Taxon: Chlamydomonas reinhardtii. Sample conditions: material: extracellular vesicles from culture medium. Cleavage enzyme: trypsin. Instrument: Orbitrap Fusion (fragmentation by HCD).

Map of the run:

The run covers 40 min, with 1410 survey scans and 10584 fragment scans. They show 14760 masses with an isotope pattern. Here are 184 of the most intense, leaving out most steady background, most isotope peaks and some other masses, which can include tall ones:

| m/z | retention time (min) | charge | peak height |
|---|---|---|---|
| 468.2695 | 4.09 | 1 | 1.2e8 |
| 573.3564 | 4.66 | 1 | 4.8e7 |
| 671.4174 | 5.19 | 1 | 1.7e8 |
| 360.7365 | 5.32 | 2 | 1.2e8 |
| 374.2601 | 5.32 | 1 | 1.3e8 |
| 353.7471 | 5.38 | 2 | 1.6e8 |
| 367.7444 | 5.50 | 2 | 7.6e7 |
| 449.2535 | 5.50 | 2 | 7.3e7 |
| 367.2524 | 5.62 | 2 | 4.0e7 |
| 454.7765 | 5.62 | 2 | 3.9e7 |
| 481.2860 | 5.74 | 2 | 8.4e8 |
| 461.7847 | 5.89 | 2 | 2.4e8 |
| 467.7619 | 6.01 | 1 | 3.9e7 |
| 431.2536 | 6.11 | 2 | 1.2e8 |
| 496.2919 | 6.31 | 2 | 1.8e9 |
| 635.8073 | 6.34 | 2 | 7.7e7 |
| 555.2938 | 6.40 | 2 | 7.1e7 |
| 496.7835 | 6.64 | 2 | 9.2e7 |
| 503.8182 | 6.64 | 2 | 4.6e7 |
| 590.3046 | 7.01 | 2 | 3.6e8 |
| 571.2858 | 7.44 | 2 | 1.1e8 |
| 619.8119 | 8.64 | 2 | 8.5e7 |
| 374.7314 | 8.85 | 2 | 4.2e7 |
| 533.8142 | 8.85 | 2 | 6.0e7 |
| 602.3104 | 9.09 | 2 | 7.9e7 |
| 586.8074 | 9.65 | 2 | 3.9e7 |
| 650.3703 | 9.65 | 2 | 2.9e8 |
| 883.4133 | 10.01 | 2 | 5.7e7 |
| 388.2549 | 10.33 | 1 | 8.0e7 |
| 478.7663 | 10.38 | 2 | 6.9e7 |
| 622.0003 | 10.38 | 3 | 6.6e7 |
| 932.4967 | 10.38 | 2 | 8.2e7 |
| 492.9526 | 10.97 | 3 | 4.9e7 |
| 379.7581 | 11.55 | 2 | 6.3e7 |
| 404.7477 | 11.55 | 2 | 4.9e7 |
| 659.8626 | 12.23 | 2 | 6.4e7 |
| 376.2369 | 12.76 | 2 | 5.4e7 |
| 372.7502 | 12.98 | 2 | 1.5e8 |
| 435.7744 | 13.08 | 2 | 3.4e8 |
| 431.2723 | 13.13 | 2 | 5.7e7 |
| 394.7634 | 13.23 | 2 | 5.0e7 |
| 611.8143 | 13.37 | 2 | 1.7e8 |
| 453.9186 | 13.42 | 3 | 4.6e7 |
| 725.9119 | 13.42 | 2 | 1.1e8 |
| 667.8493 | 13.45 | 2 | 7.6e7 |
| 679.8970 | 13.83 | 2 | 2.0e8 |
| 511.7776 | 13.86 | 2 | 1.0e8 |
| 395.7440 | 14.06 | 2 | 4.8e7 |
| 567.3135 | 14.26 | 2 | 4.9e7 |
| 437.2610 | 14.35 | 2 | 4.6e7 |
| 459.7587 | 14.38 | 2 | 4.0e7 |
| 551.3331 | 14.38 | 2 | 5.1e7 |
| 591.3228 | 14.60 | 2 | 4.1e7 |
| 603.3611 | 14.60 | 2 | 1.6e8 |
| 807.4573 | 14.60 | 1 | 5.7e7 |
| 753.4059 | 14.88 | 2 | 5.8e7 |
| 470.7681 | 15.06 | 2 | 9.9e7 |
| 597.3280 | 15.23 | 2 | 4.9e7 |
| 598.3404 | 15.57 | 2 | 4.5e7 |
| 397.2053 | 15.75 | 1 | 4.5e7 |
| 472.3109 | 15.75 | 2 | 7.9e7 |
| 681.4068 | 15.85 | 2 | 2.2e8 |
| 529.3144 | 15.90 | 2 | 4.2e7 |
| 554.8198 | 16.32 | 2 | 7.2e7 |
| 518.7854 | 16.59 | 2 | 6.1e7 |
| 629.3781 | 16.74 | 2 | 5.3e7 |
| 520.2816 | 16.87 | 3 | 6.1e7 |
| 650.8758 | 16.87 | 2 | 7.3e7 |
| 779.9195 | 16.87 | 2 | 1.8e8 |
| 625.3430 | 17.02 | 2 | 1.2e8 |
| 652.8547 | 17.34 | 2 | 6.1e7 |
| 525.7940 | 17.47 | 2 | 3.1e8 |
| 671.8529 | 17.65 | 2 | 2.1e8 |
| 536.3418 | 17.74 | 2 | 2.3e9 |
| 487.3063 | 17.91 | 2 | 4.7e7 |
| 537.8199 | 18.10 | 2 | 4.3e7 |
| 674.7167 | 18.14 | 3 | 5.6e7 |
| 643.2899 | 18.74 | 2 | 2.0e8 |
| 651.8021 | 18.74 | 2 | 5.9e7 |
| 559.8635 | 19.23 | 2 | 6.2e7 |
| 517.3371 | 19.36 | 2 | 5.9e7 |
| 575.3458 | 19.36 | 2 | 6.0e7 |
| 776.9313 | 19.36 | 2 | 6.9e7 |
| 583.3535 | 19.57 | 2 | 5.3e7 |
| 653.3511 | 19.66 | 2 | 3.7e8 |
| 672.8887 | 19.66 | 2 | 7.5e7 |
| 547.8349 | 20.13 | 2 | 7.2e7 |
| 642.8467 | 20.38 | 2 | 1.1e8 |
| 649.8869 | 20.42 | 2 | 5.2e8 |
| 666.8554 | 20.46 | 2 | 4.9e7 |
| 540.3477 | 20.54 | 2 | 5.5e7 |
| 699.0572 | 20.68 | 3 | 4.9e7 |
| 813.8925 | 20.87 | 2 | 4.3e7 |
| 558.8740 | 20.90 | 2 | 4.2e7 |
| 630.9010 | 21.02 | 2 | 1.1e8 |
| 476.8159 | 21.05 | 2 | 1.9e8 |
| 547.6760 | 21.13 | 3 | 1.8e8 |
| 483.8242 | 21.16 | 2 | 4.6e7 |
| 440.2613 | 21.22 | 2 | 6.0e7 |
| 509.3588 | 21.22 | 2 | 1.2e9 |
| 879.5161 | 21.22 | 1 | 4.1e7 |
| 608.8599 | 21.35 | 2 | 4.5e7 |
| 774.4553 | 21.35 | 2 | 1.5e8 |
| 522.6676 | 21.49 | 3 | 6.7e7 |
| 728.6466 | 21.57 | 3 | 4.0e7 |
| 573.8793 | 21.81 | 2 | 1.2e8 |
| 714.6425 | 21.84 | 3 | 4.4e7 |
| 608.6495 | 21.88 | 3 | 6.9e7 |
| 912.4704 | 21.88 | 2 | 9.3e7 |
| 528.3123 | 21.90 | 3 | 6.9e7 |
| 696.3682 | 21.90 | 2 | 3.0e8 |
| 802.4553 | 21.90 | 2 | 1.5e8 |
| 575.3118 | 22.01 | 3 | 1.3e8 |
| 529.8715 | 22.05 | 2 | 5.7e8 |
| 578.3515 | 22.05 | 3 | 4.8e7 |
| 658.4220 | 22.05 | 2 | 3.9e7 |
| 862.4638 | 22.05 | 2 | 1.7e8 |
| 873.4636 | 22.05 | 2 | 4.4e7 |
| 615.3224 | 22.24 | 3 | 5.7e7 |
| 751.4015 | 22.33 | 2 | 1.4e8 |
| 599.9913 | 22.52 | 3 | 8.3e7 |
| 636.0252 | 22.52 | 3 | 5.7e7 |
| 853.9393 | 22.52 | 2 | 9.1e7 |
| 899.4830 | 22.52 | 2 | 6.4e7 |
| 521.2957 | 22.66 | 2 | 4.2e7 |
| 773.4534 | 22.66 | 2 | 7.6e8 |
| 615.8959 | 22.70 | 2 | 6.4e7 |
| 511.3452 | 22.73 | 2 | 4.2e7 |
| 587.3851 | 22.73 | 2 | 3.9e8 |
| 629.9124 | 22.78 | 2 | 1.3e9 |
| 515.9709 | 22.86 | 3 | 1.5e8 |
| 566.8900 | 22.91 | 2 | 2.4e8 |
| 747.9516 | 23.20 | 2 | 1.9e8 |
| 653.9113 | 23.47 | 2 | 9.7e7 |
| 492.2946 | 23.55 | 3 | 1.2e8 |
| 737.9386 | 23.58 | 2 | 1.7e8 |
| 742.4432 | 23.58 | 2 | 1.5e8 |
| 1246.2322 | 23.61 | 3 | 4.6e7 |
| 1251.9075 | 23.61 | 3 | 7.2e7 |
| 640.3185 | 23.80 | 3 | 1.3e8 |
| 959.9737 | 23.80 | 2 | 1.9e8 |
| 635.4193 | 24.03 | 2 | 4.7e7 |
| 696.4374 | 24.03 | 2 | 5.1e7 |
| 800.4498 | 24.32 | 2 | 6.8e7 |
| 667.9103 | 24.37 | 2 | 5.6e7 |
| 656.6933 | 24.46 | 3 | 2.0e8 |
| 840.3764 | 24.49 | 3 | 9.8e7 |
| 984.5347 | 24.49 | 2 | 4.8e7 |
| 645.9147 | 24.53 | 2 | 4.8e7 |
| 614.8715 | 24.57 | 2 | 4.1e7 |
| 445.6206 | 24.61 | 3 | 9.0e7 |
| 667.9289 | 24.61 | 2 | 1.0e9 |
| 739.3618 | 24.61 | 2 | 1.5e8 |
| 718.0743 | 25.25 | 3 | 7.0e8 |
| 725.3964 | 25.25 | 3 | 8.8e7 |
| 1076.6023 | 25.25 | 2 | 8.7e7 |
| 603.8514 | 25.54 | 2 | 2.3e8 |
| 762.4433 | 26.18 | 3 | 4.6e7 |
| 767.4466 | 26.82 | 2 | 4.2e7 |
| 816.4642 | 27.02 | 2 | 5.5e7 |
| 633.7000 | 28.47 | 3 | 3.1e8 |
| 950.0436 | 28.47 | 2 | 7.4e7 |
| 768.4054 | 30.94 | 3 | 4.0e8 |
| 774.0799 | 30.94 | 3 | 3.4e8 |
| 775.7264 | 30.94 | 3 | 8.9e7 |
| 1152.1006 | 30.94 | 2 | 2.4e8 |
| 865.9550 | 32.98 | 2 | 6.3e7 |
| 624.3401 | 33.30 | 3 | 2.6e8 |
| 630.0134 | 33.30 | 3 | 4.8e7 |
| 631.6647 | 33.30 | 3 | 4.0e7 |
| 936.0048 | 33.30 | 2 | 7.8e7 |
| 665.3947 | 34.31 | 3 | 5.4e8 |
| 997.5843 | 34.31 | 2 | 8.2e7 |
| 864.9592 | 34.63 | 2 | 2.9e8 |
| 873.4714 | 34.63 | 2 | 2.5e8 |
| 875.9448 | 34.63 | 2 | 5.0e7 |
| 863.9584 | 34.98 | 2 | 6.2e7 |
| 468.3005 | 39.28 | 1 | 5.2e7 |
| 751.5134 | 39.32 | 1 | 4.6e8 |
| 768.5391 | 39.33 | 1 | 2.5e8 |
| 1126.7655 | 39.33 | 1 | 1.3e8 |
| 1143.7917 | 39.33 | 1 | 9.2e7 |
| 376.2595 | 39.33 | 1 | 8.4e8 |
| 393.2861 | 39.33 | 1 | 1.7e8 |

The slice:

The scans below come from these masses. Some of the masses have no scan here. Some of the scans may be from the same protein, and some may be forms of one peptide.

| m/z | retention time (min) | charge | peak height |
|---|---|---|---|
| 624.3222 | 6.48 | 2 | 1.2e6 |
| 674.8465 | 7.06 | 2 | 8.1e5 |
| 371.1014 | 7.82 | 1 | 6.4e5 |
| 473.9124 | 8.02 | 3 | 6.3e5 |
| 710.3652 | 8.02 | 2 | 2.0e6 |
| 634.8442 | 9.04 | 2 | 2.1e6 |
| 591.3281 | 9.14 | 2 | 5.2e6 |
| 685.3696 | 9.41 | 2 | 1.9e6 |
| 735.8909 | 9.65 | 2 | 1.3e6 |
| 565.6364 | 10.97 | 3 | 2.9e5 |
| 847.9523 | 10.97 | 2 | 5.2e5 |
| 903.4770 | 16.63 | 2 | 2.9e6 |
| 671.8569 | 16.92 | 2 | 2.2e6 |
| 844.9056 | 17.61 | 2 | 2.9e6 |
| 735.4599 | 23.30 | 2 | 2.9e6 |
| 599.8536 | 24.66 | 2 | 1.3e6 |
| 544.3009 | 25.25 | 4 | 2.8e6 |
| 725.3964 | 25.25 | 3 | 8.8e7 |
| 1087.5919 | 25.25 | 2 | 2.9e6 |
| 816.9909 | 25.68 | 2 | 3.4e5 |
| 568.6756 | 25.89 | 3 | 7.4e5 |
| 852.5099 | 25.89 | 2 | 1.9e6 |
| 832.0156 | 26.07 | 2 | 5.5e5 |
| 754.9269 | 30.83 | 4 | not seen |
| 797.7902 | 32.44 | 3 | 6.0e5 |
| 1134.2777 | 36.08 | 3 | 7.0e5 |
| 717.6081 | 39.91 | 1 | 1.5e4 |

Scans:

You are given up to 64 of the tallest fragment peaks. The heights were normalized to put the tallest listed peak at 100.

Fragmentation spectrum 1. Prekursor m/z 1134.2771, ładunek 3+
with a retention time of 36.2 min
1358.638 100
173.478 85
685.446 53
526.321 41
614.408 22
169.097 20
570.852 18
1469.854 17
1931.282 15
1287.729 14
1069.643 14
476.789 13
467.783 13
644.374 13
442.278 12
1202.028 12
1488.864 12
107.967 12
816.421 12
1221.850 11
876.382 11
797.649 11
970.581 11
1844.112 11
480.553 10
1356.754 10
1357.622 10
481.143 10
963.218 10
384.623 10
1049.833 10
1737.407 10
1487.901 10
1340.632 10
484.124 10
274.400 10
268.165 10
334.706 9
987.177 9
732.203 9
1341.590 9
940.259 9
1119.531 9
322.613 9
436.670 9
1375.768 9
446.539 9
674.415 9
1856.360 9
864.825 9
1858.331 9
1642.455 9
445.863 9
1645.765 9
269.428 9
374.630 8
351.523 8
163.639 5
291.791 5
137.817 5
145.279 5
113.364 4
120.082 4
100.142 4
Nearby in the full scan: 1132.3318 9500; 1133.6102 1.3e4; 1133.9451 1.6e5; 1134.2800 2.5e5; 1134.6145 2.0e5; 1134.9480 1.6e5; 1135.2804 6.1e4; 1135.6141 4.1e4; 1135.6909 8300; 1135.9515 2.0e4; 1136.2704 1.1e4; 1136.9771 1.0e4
Peptide candidates:
1. [+229.1629]-ATLVAPTSVAFSLPAVSSLPAATAAADC[+57.0215]NAAVR with an M+1 precursor - 90%
From: Uncharacterized protein (CHLRE_09g392867v5, A0A2K3DCH9)
Ion assignments:
mz,ion
1358.638,y14
685.446,b5
614.408,b4
1469.854,b13-H2O
1287.729,b11
1069.643,b9
876.382,y8
970.581,b8
1356.754,b12-H2O
1340.632,y14-H2O
268.165,internal VAP
1119.531,y11
1645.765,y17
120.082,imm. F

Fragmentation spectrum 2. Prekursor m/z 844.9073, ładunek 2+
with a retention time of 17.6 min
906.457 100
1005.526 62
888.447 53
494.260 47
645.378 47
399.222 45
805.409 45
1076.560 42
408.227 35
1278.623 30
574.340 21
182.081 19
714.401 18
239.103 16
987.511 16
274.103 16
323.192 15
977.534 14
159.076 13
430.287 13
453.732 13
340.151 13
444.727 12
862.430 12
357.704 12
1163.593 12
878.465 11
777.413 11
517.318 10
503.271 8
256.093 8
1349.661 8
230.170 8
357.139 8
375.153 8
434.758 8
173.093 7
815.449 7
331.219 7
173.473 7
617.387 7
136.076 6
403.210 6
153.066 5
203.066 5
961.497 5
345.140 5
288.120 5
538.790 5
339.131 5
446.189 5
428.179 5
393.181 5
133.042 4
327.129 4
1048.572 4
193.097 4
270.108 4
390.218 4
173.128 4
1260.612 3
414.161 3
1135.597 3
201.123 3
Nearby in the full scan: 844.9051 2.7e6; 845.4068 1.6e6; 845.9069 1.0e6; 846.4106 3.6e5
Peptide candidates:
1. [+229.1629]-TVSGAC[+57.0215]TVASDATGY - 99%
From: Uncharacterized protein (CHLRE_09g392867v5, A0A2K3DCH9)
Ion assignments:
mz,ion
906.457,b7
1005.526,b8
888.447,b7-H2O
645.378,b5
805.409,b6
1076.560,b9
1278.623,b11
574.340,b4
182.081,y1
239.103,y2
987.511,b8-H2O
274.103,internal ASD
977.534,a8
159.076,internal AS
430.287,b2
340.151,y3
1163.593,b10
878.465,a7
777.413,a6
517.318,b3
256.093,internal ASD-H2O
1349.661,b12
230.170,cleaved tag
375.153,internal SDAT
173.093,internal AT
331.219,b1
617.387,a5
136.076,imm. Y
203.066,internal SD
345.140,internal ASDA
288.120,internal DAT
393.181,y4-H2O
133.042,imm. C(cam)
1048.572,a9
270.108,internal DAT-H2O
173.128,internal TV-CO
1260.612,b11-H2O
1135.597,a10
201.123,internal TV

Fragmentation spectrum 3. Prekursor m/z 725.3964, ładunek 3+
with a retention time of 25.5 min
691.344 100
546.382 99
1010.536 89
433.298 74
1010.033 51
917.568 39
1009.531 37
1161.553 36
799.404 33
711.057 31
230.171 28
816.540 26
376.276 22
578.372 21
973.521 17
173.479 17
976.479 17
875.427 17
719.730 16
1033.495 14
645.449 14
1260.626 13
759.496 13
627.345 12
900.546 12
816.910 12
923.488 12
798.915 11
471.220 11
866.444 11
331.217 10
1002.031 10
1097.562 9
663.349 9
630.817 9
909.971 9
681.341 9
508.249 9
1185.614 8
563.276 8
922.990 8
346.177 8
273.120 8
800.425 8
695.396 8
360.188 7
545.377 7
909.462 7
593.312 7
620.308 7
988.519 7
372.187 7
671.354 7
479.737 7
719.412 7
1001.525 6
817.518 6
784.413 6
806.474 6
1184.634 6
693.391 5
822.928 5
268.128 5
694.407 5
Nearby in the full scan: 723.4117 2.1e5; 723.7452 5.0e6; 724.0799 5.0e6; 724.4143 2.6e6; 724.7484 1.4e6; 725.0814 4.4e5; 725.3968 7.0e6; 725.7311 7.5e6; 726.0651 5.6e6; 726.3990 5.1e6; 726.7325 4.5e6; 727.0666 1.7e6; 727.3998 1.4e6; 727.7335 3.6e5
Peptide candidates: no reliable match

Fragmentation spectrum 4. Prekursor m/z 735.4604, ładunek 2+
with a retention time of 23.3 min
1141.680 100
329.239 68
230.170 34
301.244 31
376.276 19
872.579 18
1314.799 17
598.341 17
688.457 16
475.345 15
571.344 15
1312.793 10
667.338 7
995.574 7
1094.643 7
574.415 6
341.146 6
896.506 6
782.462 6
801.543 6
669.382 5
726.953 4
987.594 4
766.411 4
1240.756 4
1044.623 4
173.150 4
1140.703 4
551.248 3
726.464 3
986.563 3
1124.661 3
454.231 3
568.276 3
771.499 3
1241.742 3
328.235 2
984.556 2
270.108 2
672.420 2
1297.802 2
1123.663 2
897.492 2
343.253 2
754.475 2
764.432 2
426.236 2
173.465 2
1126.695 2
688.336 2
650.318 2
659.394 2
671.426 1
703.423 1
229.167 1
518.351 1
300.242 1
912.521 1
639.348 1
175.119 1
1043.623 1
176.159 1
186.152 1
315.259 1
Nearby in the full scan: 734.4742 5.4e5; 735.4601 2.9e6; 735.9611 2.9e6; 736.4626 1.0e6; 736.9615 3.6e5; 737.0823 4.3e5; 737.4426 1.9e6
Peptide candidates:
1. [+229.1629]-VPGDAINVVK[+229.1629] - 99%
From: Uncharacterized protein (CHLRE_09g392867v5, A0A2K3DCH9)
Ion assignments:
mz,ion
1141.680,y9
329.239,b1
230.170,cleaved tag
301.244,a1
376.276,y1
872.579,y6
598.341,b4
688.457,y4
475.345,y2
571.344,y9^2+
995.574,b8
1094.643,b9
574.415,y3
341.146,internal PGDA
896.506,b7
782.462,b6
801.543,y5
669.382,b5
726.953,precursor-NH3^2+
1044.623,y8
1124.661,y9-NH3
454.231,internal PGDAI
568.276,internal PGDAIN
270.108,internal PGD
1123.663,y9-H2O
671.426,y4-NH3

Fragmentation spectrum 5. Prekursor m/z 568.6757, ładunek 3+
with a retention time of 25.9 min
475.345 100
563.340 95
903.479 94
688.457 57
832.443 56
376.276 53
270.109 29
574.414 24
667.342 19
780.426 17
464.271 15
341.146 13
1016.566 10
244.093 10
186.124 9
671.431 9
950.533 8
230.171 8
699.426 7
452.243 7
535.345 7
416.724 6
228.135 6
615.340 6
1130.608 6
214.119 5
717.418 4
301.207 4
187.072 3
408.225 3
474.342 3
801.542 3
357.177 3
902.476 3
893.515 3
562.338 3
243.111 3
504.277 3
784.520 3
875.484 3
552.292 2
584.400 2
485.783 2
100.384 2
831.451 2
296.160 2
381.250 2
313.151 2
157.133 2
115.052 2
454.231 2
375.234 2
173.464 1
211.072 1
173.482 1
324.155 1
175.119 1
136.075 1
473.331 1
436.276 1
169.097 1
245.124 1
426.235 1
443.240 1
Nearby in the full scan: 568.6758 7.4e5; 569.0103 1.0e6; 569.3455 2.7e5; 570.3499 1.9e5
Relative to scan 4, the neutral mass is about 234.10 Da heavier. Shared peaks include that scan's y1, y2, y3, y4 and y5. Moved by the same mass: that scan's b1 to 563.340 (b3 here), b4 to 832.443 (b6 here), b5 to 903.479 (b7 here), b6 to 1016.566 (b8 here), b7 to 1130.608 (b9 here).
Peptide candidates:
1. [+229.1629]-AYVPGDAINVVK[+229.1629] - 99%
From: Uncharacterized protein (CHLRE_09g392867v5, A0A2K3DCH9)
Ion assignments:
mz,ion
475.345,y2
563.340,b3
903.479,b7
688.457,y4
832.443,b6
376.276,y1
270.109,internal PGD
574.414,y3
464.271,b2
341.146,internal PGDA
1016.566,b8
244.093,internal GDA
186.124,internal NV-CO
671.431,y4-NH3
230.171,cleaved tag
535.345,a3
228.135,internal IN
1130.608,b9
214.119,internal NV
717.418,b5
301.207,b1
187.072,internal DA
801.542,y5
357.177,internal GDAI
562.338,y9-H2O^2+
784.520,y5-NH3
875.484,a7
454.231,internal PGDAI
136.075,imm. Y
436.276,a2

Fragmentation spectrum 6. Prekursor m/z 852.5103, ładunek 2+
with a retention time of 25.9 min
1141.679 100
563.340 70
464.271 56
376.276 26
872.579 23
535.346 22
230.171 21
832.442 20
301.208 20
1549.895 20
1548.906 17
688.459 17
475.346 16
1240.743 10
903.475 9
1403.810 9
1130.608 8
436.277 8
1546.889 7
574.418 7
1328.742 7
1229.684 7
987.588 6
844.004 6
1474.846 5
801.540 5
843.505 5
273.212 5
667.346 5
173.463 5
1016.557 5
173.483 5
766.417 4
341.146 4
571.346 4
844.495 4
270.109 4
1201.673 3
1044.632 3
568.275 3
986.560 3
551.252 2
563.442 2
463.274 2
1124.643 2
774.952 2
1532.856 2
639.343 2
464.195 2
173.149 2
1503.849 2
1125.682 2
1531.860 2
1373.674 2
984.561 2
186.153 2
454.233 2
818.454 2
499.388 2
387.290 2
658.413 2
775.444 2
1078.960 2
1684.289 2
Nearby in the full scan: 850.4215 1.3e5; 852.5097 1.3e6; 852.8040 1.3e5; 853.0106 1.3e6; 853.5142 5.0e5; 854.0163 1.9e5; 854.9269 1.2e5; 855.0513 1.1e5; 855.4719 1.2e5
The same neutral mass as scan 5, in a different charge state and at about the same time. Shared peaks include scan 5's b7, b8, b9, y1, y2, y3, y4 and y5.
Peptide candidates:
1. [+229.1629]-AYVPGDAINVVK[+229.1629] - 99%
From: Uncharacterized protein (CHLRE_09g392867v5, A0A2K3DCH9)
Ion assignments:
mz,ion
1141.679,y9
563.340,b3
464.271,b2
376.276,y1
872.579,y6
535.346,a3
230.171,cleaved tag
832.442,b6
301.208,b1
688.459,y4
475.346,y2
1240.743,y10
903.475,b7
1403.810,y11
1130.608,b9
436.277,a2
574.418,y3
1328.742,b11
1229.684,b10
844.004,precursor-NH3^2+
801.540,y5
843.505,precursor-H2O^2+
273.212,a1
1016.557,b8
341.146,internal PGDA
571.346,y9^2+
270.109,internal PGD
1201.673,a10
1044.632,y8
568.275,internal PGDAIN
1124.643,y9-NH3
454.233,internal PGDAI

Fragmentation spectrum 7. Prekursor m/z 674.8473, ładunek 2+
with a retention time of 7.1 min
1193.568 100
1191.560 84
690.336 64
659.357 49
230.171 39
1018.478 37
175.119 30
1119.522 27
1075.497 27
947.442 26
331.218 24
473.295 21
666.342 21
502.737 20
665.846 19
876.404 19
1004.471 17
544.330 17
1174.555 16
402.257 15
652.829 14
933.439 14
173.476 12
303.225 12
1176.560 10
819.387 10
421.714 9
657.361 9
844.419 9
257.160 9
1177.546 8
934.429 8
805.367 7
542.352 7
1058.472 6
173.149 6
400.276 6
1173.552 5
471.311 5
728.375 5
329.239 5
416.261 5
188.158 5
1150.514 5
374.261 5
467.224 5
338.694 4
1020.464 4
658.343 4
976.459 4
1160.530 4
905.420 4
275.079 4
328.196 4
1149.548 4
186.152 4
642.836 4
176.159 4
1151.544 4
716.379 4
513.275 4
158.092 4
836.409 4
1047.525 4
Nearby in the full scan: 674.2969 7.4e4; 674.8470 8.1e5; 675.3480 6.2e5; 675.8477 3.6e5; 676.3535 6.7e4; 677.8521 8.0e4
Peptide candidates:
1. [+229.1629]-TAAADC[+57.0215]NAAVR - 99%
From: Uncharacterized protein (CHLRE_09g392867v5, A0A2K3DCH9)
Ion assignments:
mz,ion
690.336,y6
659.357,b5
230.171,cleaved tag
1018.478,y10
175.119,y1
1075.497,b9
947.442,y9
331.218,b1
473.295,b3
666.342,precursor-NH3^2+
665.846,precursor-H2O^2+
876.404,y8
1004.471,b8
544.330,b4
1174.555,b10
402.257,b2
933.439,b7
303.225,a1
819.387,b6
257.160,y2-NH3
805.367,y7
1058.472,b9-NH3
416.261,y4
374.261,a2
275.079,internal C[+57.0215]N
328.196,y3-NH3
513.275,y5-NH3
158.092,y1-NH3

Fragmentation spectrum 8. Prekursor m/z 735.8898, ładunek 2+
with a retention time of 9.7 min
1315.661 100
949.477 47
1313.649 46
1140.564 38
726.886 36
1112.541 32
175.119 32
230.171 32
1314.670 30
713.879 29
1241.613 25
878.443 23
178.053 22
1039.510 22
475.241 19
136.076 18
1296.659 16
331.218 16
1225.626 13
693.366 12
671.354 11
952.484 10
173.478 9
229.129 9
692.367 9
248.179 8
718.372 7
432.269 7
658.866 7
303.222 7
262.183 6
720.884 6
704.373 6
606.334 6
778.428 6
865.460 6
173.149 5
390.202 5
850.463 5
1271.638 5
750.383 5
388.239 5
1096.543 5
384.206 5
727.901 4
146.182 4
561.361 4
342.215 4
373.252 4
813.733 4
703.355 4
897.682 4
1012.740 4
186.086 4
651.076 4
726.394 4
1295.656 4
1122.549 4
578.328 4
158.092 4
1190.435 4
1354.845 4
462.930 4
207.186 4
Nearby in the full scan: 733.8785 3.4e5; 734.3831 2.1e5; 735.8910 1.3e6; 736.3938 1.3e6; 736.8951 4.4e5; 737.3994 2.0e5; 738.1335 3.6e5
Peptide candidates:
1. [+229.1629]-TTSSSGQAYIAR - 99%
From: Uncharacterized protein (CHLRE_09g392867v5, A0A2K3DCH9)
Ion assignments:
mz,ion
949.477,b8
1140.564,y11
726.886,precursor-H2O^2+
1112.541,b9
175.119,y1
230.171,cleaved tag
878.443,b7
1039.510,y10
136.076,imm. Y
1296.659,b11
331.218,b1
1225.626,b10
693.366,b5
952.484,y9
229.129,y2-NH3
432.269,b2
303.222,a1
704.373,y6-NH3
606.334,b4
778.428,y7
865.460,y8
750.383,b6
342.215,y3-NH3
186.086,internal GQ
1122.549,y11-H2O
158.092,y1-NH3

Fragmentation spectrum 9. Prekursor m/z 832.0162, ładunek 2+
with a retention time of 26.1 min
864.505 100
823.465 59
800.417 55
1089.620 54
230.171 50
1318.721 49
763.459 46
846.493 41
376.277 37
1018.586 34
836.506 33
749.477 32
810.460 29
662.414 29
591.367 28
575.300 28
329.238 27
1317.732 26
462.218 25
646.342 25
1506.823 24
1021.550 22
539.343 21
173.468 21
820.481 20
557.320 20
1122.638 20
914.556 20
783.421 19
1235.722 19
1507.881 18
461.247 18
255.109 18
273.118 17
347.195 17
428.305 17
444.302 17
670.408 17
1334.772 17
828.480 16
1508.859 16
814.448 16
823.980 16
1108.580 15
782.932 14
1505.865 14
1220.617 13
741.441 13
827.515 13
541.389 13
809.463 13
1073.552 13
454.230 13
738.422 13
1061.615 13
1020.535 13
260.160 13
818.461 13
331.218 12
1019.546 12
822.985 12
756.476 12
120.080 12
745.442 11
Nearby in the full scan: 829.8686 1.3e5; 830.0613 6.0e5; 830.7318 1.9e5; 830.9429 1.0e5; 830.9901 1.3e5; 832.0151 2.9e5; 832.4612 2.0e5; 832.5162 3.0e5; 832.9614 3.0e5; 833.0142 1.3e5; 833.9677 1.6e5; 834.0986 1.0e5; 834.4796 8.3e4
Peptide candidates:
1. [+229.1629]-VVLNTASPIYK[+229.1629] - 99%
From: Uncharacterized protein (CHLRE_09g392867v5, A0A2K3DCH9)
Ion assignments:
mz,ion
230.171,cleaved tag
376.277,y1
836.506,y5
749.477,y4
329.238,b1
539.343,y2
1122.638,y8
914.556,b7
1235.722,y9
428.305,b2
1334.772,y10
827.515,b6
541.389,b3
756.476,b5

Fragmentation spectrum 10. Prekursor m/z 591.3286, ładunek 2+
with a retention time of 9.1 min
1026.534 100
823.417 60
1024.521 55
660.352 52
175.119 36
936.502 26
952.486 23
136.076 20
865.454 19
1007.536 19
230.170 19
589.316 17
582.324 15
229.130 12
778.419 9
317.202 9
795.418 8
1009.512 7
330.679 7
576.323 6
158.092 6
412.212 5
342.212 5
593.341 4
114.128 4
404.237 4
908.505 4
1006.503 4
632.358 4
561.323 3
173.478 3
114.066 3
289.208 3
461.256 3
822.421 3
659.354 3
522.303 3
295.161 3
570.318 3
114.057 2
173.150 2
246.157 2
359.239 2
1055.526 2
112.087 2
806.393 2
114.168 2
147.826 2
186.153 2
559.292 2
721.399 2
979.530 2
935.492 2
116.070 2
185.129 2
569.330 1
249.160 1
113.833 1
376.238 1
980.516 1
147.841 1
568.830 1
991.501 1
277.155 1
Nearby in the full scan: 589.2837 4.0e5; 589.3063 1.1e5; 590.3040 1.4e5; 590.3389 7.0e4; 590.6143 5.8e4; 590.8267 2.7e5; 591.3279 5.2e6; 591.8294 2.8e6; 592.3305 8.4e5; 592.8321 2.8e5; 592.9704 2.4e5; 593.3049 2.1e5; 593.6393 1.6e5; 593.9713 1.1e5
Relative to scan 8, this peptide measures about 289.12 Da lighter. Recurring here: that scan's y1, y7 and y8. Shifted by that mass: scan 8's b5 to 404.237 (b2 here), b6 to 461.256 (b3 here), b7 to 589.316 (b4 here), b8 to 660.352 (b5 here), b9 to 823.417 (b6 here).
Peptide candidates:
1. [+229.1629]-SSGQAYIAR - 99%
From: Uncharacterized protein (CHLRE_09g392867v5, A0A2K3DCH9)
Ion assignments:
mz,ion
823.417,b6
660.352,b5
175.119,y1
936.502,b7
136.076,imm. Y
865.454,y8
1007.536,b8
230.170,cleaved tag
589.316,b4
582.324,precursor-H2O^2+
229.130,y2-NH3
778.419,y7
317.202,b1
795.418,a6
158.092,y1-NH3
342.212,y3-NH3
593.341,y5
404.237,b2
908.505,a7
632.358,a5
561.323,a4
289.208,a1
461.256,b3
522.303,y4
246.157,y2
359.239,y3
112.087,imm. R-NH3
806.393,b6-NH3
721.399,y6
185.129,internal IA
249.160,internal YI-CO
376.238,a2
277.155,internal YI

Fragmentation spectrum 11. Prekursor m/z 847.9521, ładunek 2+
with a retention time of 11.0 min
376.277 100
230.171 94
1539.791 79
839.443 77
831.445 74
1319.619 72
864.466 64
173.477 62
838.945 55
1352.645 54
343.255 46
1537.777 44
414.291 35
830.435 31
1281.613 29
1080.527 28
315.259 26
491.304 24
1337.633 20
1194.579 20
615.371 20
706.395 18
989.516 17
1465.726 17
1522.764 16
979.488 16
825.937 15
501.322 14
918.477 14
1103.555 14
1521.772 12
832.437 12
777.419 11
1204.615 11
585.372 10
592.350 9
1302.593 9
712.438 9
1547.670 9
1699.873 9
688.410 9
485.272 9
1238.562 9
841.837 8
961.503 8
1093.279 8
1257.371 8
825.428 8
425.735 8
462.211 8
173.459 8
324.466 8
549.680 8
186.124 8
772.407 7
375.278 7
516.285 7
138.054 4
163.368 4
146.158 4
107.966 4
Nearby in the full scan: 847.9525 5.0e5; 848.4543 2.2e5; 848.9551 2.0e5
Peptide candidates:
1. [+229.1629]-LASNTDSANTDK[+229.1629] - 99%
From: Uncharacterized protein (CHLRE_09g392867v5, A0A2K3DCH9)
Ion assignments:
mz,ion
376.277,y1
230.171,cleaved tag
839.443,precursor-NH3^2+
831.445,b6
1319.619,b11
864.466,y6
838.945,precursor-H2O^2+
1352.645,y11
343.255,b1
414.291,b2
1281.613,y10
1080.527,y8
315.259,a1
491.304,y2
1194.579,y9
615.371,b4
706.395,y4
989.516,b8
979.488,y7
501.322,b3
918.477,b7
1103.555,b9
777.419,y5
1204.615,b10
592.350,y3
1302.593,b11-NH3

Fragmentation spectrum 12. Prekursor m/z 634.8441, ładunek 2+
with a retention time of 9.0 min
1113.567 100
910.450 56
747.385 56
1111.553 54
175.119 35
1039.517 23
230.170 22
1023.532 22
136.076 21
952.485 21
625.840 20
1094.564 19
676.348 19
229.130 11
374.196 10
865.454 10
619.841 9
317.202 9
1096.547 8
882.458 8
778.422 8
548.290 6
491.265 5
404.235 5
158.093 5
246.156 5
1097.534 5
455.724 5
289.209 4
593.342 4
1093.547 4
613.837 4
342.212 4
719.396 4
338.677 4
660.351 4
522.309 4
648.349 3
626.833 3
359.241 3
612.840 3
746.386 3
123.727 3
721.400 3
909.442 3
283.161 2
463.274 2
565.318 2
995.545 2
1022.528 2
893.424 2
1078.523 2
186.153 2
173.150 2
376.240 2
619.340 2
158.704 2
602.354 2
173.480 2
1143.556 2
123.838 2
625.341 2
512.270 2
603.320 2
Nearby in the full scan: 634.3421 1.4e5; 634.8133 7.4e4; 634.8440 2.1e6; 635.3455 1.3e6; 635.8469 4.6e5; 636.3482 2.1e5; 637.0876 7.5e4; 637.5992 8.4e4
Relative to scan 10, the neutral mass is about 87.03 Da heavier. The peaks in common include that scan's y1, y2, y3, y4, y5, y6, y7 and y8. Shifted by that mass: scan 10's b3 to 548.290 (b4 here), b4 to 676.348 (b5 here), b5 to 747.385 (b6 here), b6 to 910.450 (b7 here), b7 to 1023.532 (b8 here).
Peptide candidates:
1. [+229.1629]-SSSGQAYIAR - 99%
From: Uncharacterized protein (CHLRE_09g392867v5, A0A2K3DCH9)
Ion assignments:
mz,ion
910.450,b7
747.385,b6
175.119,y1
230.170,cleaved tag
1023.532,b8
136.076,imm. Y
952.485,y9
625.840,precursor-H2O^2+
1094.564,b9
676.348,b5
229.130,y2-NH3
865.454,y8
317.202,b1
882.458,a7
778.422,y7
548.290,b4
491.265,b3
404.235,b2
158.093,y1-NH3
246.156,y2
289.209,a1
593.342,y5
342.212,y3-NH3
522.309,y4
648.349,a5
359.241,y3
721.400,y6
463.274,a3
893.424,b7-NH3
376.240,a2

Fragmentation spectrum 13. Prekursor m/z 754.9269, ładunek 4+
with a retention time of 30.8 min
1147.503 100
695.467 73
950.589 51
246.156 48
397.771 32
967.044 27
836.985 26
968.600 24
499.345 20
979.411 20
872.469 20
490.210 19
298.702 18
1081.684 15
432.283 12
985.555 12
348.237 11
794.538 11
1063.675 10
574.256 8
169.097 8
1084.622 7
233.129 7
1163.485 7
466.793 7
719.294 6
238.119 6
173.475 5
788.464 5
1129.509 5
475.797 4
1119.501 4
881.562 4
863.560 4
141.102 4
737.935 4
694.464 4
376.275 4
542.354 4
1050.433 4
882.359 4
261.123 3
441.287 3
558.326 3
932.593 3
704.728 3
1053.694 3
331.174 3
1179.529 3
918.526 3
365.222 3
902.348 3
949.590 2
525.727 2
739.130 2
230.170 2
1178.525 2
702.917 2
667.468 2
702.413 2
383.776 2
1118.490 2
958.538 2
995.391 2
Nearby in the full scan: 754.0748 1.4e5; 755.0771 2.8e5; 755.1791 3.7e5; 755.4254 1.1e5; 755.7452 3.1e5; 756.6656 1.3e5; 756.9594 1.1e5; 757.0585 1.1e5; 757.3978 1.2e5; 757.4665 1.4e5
Peptide candidates:
1. [+229.1629]-VGGVGGTN[+0.9840]LVPYPTATTISPRPFGAK[+229.1629] - 85%
2. another sequence or form - 15%
From: Uncharacterized protein (CHLRE_09g392867v5, A0A2K3DCH9)
Ion assignments:
mz,ion
967.044,y16^2+
836.985,y14^2+
872.469,b8
985.555,b9
1084.622,b10
788.464,y13^2+
737.935,y12^2+
376.275,y1
542.354,b4
558.326,y14^3+
230.170,cleaved tag
702.917,y11^2+ isotope
702.413,y11^2+
958.538,y16-NH3^2+

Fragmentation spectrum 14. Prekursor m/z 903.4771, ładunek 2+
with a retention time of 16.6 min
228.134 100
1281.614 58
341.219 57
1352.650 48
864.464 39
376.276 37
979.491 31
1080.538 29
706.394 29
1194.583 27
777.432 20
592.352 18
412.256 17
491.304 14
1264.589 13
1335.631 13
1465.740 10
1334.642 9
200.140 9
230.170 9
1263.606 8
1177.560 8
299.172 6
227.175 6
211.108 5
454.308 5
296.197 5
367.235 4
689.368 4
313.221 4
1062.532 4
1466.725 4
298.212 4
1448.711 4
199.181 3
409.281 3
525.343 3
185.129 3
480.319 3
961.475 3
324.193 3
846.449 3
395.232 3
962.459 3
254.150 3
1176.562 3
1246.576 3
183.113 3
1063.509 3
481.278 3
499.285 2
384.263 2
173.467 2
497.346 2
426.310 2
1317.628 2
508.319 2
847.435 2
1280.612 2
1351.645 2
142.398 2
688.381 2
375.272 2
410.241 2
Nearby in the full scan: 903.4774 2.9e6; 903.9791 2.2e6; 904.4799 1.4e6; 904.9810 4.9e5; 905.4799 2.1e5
Compared with scan 11, this peptide measures about 111.05 Da heavier. Recurring here: that scan's y4, y5, y6, y7, y8, y9, y10 and y11. Moved by the same mass: that scan's b1 to 454.308 (b4 here), b2 to 525.343 (b5 here).
Peptide candidates:
1. INILASNTDSANTDK[+229.1629] - 99%
From: Uncharacterized protein (CHLRE_09g392867v5, A0A2K3DCH9)
Ion assignments:
mz,ion
228.134,b2
1281.614,y10
341.219,b3
1352.650,y11
864.464,y6
376.276,y1
979.491,y7
1080.538,y8
706.394,y4
1194.583,y9
777.432,y5
592.352,y3
412.256,internal NILA
491.304,y2
1264.589,y10-NH3
1335.631,y11-NH3
1465.740,y12
1334.642,y11-H2O
200.140,a2
230.170,cleaved tag
1263.606,y10-H2O
1177.560,y9-NH3
227.175,internal IL
211.108,b2-NH3
454.308,b4
689.368,y4-NH3
313.221,a3
1062.532,y8-H2O
298.212,internal ILA
1448.711,y12-NH3
199.181,internal IL-CO
525.343,b5
185.129,internal LA
961.475,y7-H2O
324.193,b3-NH3
846.449,y6-H2O
962.459,y7-NH3
1176.562,y9-H2O
1063.509,y8-NH3
497.346,a5
426.310,a4
508.319,b5-NH3
847.435,y6-NH3
688.381,y4-H2O

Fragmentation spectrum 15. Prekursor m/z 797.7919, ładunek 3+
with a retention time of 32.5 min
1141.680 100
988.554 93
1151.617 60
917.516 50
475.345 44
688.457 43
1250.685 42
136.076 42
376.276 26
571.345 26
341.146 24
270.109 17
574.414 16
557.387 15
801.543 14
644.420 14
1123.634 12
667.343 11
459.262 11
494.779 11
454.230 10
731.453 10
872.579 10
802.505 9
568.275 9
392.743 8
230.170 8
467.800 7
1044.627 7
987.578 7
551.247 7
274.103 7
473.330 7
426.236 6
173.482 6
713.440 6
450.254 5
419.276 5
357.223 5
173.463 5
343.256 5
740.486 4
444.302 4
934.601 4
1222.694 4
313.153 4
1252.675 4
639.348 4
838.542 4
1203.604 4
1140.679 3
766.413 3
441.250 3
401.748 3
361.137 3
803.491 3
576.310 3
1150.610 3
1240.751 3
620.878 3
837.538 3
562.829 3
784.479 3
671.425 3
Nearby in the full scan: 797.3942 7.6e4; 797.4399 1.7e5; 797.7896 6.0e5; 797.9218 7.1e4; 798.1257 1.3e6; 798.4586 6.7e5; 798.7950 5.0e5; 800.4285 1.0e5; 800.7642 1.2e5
Against scan 6, the neutral mass is about 687.35 Da heavier. Shared peaks include that scan's y3, y4, y5, y6, y8, y9, y9^2+ and y10. Shifted by that mass: scan 6's b1 to 988.554 (b8 here), b2 to 1151.617 (b9 here), b3 to 1250.685 (b10 here).
Peptide candidates:
1. [+229.1629]-ITLSSADAYVPGDAINVVK[+229.1629] - 99%
From: Uncharacterized protein (CHLRE_09g392867v5, A0A2K3DCH9)
Ion assignments:
mz,ion
1141.680,y9
988.554,b8
1151.617,b9
917.516,b7
475.345,y2
688.457,y4
1250.685,b10
136.076,imm. Y
376.276,y1
571.345,y9^2+
341.146,internal PGDA
270.109,internal PGD
574.414,y3
557.387,b3
801.543,y5
644.420,b4
454.230,internal PGDAI
731.453,b5
872.579,y6
568.275,internal PGDAIN
230.170,cleaved tag
1044.627,y8
274.103,internal SAD
713.440,b5-H2O
343.256,b1
444.302,b2
1222.694,a10
361.137,internal SSAD
1240.751,y10
620.878,y10^2+
562.829,y9-NH3^2+
784.479,b6-H2O
671.425,y4-NH3

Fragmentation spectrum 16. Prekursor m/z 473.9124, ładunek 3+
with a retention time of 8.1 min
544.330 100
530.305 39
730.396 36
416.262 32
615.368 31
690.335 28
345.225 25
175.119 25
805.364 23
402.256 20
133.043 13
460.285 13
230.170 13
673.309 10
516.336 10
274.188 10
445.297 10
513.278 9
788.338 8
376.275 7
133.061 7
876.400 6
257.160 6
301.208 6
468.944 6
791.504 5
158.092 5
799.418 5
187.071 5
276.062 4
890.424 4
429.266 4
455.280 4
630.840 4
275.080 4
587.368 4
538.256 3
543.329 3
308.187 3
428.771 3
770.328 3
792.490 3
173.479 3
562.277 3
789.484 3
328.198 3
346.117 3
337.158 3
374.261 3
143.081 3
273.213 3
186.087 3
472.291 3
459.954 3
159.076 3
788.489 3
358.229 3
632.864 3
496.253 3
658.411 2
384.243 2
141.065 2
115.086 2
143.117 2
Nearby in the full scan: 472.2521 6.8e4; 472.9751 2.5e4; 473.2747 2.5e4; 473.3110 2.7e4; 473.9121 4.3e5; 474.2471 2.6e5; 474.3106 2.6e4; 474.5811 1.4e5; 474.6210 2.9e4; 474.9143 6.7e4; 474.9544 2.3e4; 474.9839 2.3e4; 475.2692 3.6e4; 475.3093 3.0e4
Compared with scan 7, the neutral mass is about 71.04 Da heavier. The peaks in common include scan 7's y1, y4, y6, y7 and y8. Shifted by that mass: that scan's b1 to 402.256 (b2 here), b3 to 544.330 (b4 here), b4 to 615.368 (b5 here), b5 to 730.396 (b6 here), b6 to 890.424 (b7 here).
Peptide candidates:
1. [+229.1629]-ATAAADC[+57.0215]NAAVR - 99%
From: Uncharacterized protein (CHLRE_09g392867v5, A0A2K3DCH9)
Ion assignments:
mz,ion
544.330,b4
530.305,y5
730.396,b6
416.262,y4
615.368,b5
690.335,y6
345.225,y3
175.119,y1
805.364,y7
402.256,b2
133.043,imm. C(cam)
230.170,cleaved tag
673.309,y6-NH3
516.336,a4
274.188,y2
445.297,a3
513.278,y5-NH3
788.338,y7-NH3
876.400,y8
257.160,y2-NH3
301.208,b1
158.092,y1-NH3
187.071,internal AD
890.424,b7
455.280,b3-H2O
275.080,internal C[+57.0215]N
587.368,a5
328.198,y3-NH3
346.117,internal C[+57.0215]NA
337.158,y6-NH3^2+
374.261,a2
143.081,internal AA
273.213,a1
186.087,internal NA
159.076,internal AD-CO
384.243,b2-H2O
115.086,internal AA-CO

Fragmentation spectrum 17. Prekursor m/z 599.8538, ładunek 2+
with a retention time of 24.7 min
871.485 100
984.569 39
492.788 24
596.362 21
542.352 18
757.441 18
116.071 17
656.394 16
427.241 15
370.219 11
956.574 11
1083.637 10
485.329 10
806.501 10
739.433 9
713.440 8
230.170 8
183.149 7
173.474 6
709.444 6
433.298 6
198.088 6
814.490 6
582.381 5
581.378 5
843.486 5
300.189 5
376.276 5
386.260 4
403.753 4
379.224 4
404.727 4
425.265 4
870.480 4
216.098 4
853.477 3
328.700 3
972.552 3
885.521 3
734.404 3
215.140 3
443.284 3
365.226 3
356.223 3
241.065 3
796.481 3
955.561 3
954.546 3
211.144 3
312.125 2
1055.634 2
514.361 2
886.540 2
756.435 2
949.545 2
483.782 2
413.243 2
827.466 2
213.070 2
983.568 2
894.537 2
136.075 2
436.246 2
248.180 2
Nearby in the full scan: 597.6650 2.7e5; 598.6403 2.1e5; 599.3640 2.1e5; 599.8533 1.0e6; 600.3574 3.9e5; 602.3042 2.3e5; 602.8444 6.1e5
Peptide candidates:
1. [+229.1629]-VGGVGGTNLVP - 99%
From: Uncharacterized protein (CHLRE_09g392867v5, A0A2K3DCH9)
Ion assignments:
mz,ion
871.485,b8
984.569,b9
542.352,b4
757.441,b7
116.071,y1
656.394,b6
956.574,a9
1083.637,b10
739.433,b7-H2O
230.170,cleaved tag
198.088,internal TN-H2O
843.486,a8
386.260,b2
216.098,internal TN
853.477,b8-H2O
215.140,y2
443.284,b3
756.435,y8

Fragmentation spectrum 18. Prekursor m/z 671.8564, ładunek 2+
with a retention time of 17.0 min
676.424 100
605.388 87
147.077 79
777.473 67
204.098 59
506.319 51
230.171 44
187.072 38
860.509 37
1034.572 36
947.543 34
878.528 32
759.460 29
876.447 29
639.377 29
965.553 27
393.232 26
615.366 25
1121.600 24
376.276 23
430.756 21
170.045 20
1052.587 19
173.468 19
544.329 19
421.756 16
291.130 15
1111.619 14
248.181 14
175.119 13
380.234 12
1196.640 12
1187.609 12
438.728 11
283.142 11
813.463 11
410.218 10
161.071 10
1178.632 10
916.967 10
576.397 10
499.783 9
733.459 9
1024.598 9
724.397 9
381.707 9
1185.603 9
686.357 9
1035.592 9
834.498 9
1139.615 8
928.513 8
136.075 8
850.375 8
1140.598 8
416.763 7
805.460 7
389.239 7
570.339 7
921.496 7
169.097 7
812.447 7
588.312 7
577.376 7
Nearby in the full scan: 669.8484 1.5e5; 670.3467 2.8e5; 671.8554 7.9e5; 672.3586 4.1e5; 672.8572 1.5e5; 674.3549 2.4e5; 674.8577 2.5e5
Peptide candidates:
1. [+229.1629]-YLVATTSSSGQ - 99%
From: Uncharacterized protein (CHLRE_09g392867v5, A0A2K3DCH9)
Ion assignments:
mz,ion
676.424,b4
605.388,b3
147.077,y1
777.473,b5
204.098,y2
506.319,b2
230.171,cleaved tag
187.072,y2-NH3
860.509,b6-H2O
1034.572,b8-H2O
947.543,b7-H2O
878.528,b6
759.460,b5-H2O
965.553,b7
393.232,b1
1121.600,b9-H2O
1052.587,b8
291.130,y3
1111.619,a9
1196.640,b10
1178.632,b10-H2O
1139.615,b9
136.075,imm. Y

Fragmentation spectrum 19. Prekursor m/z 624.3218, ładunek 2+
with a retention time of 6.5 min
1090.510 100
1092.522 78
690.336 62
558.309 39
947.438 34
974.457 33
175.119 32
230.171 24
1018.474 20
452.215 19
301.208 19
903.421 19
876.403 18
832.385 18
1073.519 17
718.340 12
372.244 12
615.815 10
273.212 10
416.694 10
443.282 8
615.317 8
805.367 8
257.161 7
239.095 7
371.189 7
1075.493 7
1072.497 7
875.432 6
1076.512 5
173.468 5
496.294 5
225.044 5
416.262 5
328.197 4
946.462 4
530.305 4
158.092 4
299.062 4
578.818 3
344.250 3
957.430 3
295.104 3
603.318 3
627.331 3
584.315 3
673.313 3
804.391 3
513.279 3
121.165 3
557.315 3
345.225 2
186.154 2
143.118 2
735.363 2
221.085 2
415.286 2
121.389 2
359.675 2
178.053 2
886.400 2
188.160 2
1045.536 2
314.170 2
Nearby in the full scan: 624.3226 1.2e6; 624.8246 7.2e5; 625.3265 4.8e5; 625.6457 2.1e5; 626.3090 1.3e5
Against scan 7, this peptide measures about 101.05 Da lighter. Shared peaks include scan 7's y1, y4, y6, y7, y8 and y9. Moved by the same mass: scan 7's b2 to 301.208 (b1 here), b3 to 372.244 (b2 here), b4 to 443.282 (b3 here), b5 to 558.309 (b4 here), b6 to 718.340 (b5 here).
Peptide candidates:
1. [+229.1629]-AAADC[+57.0215]NAAVR - 99%
From: Uncharacterized protein (CHLRE_09g392867v5, A0A2K3DCH9)
Ion assignments:
mz,ion
690.336,y6
558.309,b4
947.438,y9
974.457,b8
175.119,y1
230.171,cleaved tag
301.208,b1
903.421,b7
876.403,y8
832.385,b6
1073.519,b9
718.340,b5
372.244,b2
615.815,precursor-NH3^2+
273.212,a1
443.282,b3
615.317,precursor-H2O^2+
805.367,y7
257.161,y2-NH3
875.432,a7
416.262,y4
328.197,y3-NH3
946.462,a8
530.305,y5
158.092,y1-NH3
344.250,a2
957.430,b8-NH3
673.313,y6-NH3
804.391,a6
513.279,y5-NH3
345.225,y3
415.286,a3
886.400,b7-NH3
1045.536,a9

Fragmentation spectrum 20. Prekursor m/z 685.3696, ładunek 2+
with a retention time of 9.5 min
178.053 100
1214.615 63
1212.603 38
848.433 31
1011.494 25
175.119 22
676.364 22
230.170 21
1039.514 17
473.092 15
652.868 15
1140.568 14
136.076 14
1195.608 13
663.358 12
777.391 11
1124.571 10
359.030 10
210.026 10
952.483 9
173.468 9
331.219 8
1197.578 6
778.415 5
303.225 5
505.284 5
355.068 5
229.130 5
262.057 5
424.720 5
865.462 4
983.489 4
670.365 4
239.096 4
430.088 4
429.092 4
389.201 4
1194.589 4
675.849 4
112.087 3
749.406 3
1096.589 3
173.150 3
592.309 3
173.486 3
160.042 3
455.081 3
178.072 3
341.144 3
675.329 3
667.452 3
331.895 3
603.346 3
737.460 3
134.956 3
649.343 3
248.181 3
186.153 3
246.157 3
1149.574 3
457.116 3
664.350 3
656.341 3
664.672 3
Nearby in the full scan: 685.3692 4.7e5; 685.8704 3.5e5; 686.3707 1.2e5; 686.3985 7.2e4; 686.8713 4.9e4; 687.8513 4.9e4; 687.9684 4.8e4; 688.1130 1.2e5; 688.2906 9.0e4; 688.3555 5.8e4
Against scan 8, this peptide measures about 101.04 Da lighter. Recurring here: scan 8's b1, y1, y7, y8, y9 and y10. Shifted by that mass: that scan's b4 to 505.284 (b3 here), b6 to 649.343 (b5 here), b7 to 777.391 (b6 here), b8 to 848.433 (b7 here), b9 to 1011.494 (b8 here).
Peptide candidates:
1. [+229.1629]-TSSSGQAYIAR - 99%
From: Uncharacterized protein (CHLRE_09g392867v5, A0A2K3DCH9)
Ion assignments:
mz,ion
848.433,b7
1011.494,b8
175.119,y1
676.364,precursor-H2O^2+
230.170,cleaved tag
1039.514,y10
136.076,imm. Y
1195.608,b10
777.391,b6
1124.571,b9
952.483,y9
331.219,b1
778.415,y7
303.225,a1
505.284,b3
229.130,y2-NH3
424.720,y8-NH3^2+
865.462,y8
112.087,imm. R-NH3
1096.589,a9
592.309,b4
649.343,b5
246.157,y2

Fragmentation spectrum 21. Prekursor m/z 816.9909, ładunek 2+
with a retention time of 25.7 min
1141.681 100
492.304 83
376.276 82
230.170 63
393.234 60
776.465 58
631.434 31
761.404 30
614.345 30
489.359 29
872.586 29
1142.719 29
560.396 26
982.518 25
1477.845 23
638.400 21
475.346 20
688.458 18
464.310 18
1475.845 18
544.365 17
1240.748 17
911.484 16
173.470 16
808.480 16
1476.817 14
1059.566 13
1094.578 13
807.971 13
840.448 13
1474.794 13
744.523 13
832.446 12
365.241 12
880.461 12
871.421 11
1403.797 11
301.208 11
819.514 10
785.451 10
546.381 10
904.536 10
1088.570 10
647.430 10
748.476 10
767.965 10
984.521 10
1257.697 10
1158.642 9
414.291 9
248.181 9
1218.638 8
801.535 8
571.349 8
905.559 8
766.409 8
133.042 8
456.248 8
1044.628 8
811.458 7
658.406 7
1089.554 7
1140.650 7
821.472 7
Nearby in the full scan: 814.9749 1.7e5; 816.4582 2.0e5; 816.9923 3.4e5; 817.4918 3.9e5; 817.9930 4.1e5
Compared with scan 5, this peptide measures about 71.04 Da lighter. The peaks in common include that scan's y1, y2, y4 and y5. Shifted by that mass: scan 5's b2 to 393.234 (b1 here), b3 to 492.304 (b2 here), b6 to 761.404 (b5 here), b7 to 832.446 (b6 here), b9 to 1059.566 (b8 here).
Peptide candidates:
1. [+229.1629]-YVPGDAINVVK[+229.1629] - 99%
From: Uncharacterized protein (CHLRE_09g392867v5, A0A2K3DCH9)
Ion assignments:
mz,ion
1141.681,y9
492.304,b2
376.276,y1
230.170,cleaved tag
393.234,b1
761.404,b5
872.586,y6
475.346,y2
688.458,y4
464.310,a2
1240.748,y10
808.480,precursor-NH3^2+
1059.566,b8
832.446,b6
365.241,a1
1257.697,b10
1158.642,b9
801.535,y5
571.349,y9^2+
1044.628,y8

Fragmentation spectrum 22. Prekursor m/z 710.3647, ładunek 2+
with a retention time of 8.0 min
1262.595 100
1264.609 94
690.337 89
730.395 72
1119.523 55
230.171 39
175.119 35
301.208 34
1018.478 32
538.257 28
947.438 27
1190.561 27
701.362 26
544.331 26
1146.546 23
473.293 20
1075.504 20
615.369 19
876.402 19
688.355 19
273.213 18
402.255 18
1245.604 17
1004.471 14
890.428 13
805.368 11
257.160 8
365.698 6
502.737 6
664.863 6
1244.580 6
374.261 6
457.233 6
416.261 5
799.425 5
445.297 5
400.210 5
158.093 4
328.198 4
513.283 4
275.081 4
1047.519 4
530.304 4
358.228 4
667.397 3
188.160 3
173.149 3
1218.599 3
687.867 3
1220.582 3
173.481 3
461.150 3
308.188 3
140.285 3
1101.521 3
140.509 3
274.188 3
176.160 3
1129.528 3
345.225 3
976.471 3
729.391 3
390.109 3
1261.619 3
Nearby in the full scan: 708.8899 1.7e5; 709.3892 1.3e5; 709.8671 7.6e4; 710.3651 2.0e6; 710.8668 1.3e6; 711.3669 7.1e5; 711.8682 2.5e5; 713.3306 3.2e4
Same neutral mass as scan 16, in a different charge state and at about the same time. Shared peaks include that scan's y1, y2, y3, y4, y5, y6, y7 and y8.
Peptide candidates:
1. [+229.1629]-ATAAADC[+57.0215]NAAVR - 99%
From: Uncharacterized protein (CHLRE_09g392867v5, A0A2K3DCH9)
Ion assignments:
mz,ion
690.337,y6
730.395,b6
1119.523,y11
230.171,cleaved tag
175.119,y1
301.208,b1
1018.478,y10
947.438,y9
701.362,precursor-H2O^2+
544.331,b4
1146.546,b10
473.293,b3
1075.504,b9
615.369,b5
876.402,y8
273.213,a1
402.255,b2
1245.604,b11
1004.471,b8
890.428,b7
805.368,y7
257.160,y2-NH3
374.261,a2
416.261,y4
445.297,a3
158.093,y1-NH3
328.198,y3-NH3
513.283,y5-NH3
275.081,internal C[+57.0215]N
530.304,y5
461.150,internal ADC[+57.0215]N
1101.521,y11-H2O
274.188,y2
345.225,y3
976.471,a8
390.109,internal DC[+57.0215]N

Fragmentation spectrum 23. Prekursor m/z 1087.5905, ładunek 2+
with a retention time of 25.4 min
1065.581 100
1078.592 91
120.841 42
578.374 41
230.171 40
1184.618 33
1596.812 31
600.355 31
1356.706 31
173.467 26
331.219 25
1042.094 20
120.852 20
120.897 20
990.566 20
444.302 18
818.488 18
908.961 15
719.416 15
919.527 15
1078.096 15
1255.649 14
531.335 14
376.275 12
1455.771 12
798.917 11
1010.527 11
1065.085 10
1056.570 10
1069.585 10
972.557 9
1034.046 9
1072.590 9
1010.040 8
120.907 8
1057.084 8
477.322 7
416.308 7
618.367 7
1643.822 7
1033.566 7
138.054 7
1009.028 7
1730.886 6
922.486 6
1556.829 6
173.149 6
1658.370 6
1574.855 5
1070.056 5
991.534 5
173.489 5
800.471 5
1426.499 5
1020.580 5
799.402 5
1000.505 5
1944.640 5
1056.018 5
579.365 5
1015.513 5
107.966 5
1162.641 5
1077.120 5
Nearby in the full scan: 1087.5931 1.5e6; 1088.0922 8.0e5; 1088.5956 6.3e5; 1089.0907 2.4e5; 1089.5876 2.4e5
Peptide candidates:
1. [+229.1629]-TISSTVTAPC[+57.0215]VLDTTK[+229.1629], carrying a sodium ion in place of a proton (+21.982 Da) at an undetermined site - 90%
From: Uncharacterized protein (CHLRE_09g392867v5, A0A2K3DCH9)
Ion assignments:
mz,ion
1078.592,precursor-H2O^2+
578.374,y3
230.171,cleaved tag
1184.618,y8
1596.812,b13
600.355,b4-H2O
1356.706,y10
331.219,b1
990.566,b8
444.302,b2
818.488,b6
719.416,b5
919.527,b7
1255.649,y9
531.335,b3
376.275,y1
1455.771,y11
972.557,b8-H2O
477.322,y2
416.308,a2
618.367,b4
1730.886,y14
922.486,y15^2+
1556.829,y12
800.471,b6-H2O

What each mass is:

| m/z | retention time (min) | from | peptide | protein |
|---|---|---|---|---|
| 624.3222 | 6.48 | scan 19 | [+229.1629]-AAADC[+57.0215]NAAVR | Uncharacterized protein (A0A2K3DCH9) |
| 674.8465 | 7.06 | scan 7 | [+229.1629]-TAAADC[+57.0215]NAAVR | Uncharacterized protein (A0A2K3DCH9) |
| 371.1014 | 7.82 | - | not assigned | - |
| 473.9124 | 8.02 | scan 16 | [+229.1629]-ATAAADC[+57.0215]NAAVR | Uncharacterized protein (A0A2K3DCH9) |
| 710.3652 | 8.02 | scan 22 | [+229.1629]-ATAAADC[+57.0215]NAAVR | Uncharacterized protein (A0A2K3DCH9) |
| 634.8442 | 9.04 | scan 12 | [+229.1629]-SSSGQAYIAR | Uncharacterized protein (A0A2K3DCH9) |
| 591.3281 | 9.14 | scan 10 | [+229.1629]-SSGQAYIAR | Uncharacterized protein (A0A2K3DCH9) |
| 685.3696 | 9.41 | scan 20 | [+229.1629]-TSSSGQAYIAR | Uncharacterized protein (A0A2K3DCH9) |
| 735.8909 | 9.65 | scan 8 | [+229.1629]-TTSSSGQAYIAR | Uncharacterized protein (A0A2K3DCH9) |
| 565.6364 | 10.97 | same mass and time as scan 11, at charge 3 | [+229.1629]-LASNTDSANTDK[+229.1629] | Uncharacterized protein (A0A2K3DCH9) |
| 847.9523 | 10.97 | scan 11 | [+229.1629]-LASNTDSANTDK[+229.1629] | Uncharacterized protein (A0A2K3DCH9) |
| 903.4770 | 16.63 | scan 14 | INILASNTDSANTDK[+229.1629] | Uncharacterized protein (A0A2K3DCH9) |
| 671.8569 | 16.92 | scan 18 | [+229.1629]-YLVATTSSSGQ | Uncharacterized protein (A0A2K3DCH9) |
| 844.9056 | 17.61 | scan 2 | [+229.1629]-TVSGAC[+57.0215]TVASDATGY | Uncharacterized protein (A0A2K3DCH9) |
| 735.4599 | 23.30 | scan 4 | [+229.1629]-VPGDAINVVK[+229.1629] | Uncharacterized protein (A0A2K3DCH9) |
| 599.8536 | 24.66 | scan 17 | [+229.1629]-VGGVGGTNLVP | Uncharacterized protein (A0A2K3DCH9) |
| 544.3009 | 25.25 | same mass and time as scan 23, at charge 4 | [+229.1629]-TISSTVTAPC[+57.0215]VLDTTK[+229.1629] with a sodium ion in place of a proton (+21.982 Da) (unlocalised) | Uncharacterized protein (A0A2K3DCH9) |
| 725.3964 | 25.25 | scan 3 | not assigned | - |
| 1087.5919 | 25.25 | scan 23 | [+229.1629]-TISSTVTAPC[+57.0215]VLDTTK[+229.1629] with a sodium ion in place of a proton (+21.982 Da) (unlocalised) | Uncharacterized protein (A0A2K3DCH9) |
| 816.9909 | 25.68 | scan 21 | [+229.1629]-YVPGDAINVVK[+229.1629] | Uncharacterized protein (A0A2K3DCH9) |
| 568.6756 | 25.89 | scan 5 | [+229.1629]-AYVPGDAINVVK[+229.1629] | Uncharacterized protein (A0A2K3DCH9) |
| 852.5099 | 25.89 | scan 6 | [+229.1629]-AYVPGDAINVVK[+229.1629] | Uncharacterized protein (A0A2K3DCH9) |
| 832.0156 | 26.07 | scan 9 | [+229.1629]-VVLNTASPIYK[+229.1629] | Uncharacterized protein (A0A2K3DCH9) |
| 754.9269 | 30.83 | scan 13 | [+229.1629]-VGGVGGTN[+0.9840]LVPYPTATTISPRPFGAK[+229.1629] | Uncharacterized protein (A0A2K3DCH9) |
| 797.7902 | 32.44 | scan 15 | [+229.1629]-ITLSSADAYVPGDAINVVK[+229.1629] | Uncharacterized protein (A0A2K3DCH9) |
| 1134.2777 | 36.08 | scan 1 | [+229.1629]-ATLVAPTSVAFSLPAVSSLPAATAAADC[+57.0215]NAAVR with an M+1 precursor | Uncharacterized protein (A0A2K3DCH9) |
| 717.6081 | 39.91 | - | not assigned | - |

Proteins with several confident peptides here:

- Scans 1, 2, 4, 5, 6, 7, 8, 9, 10, 11, 12, 13, 14, 15, 16, 17, 18, 19, 20, 21, 22 and 23: 20 peptides of Uncharacterized protein (CHLRE_09g392867v5, A0A2K3DCH9). These scans cover residues 3141-3156, 3292-3322, 3377-3391, 3501-3519, 3526-3584 and 3609-3619 of its 4389 residues.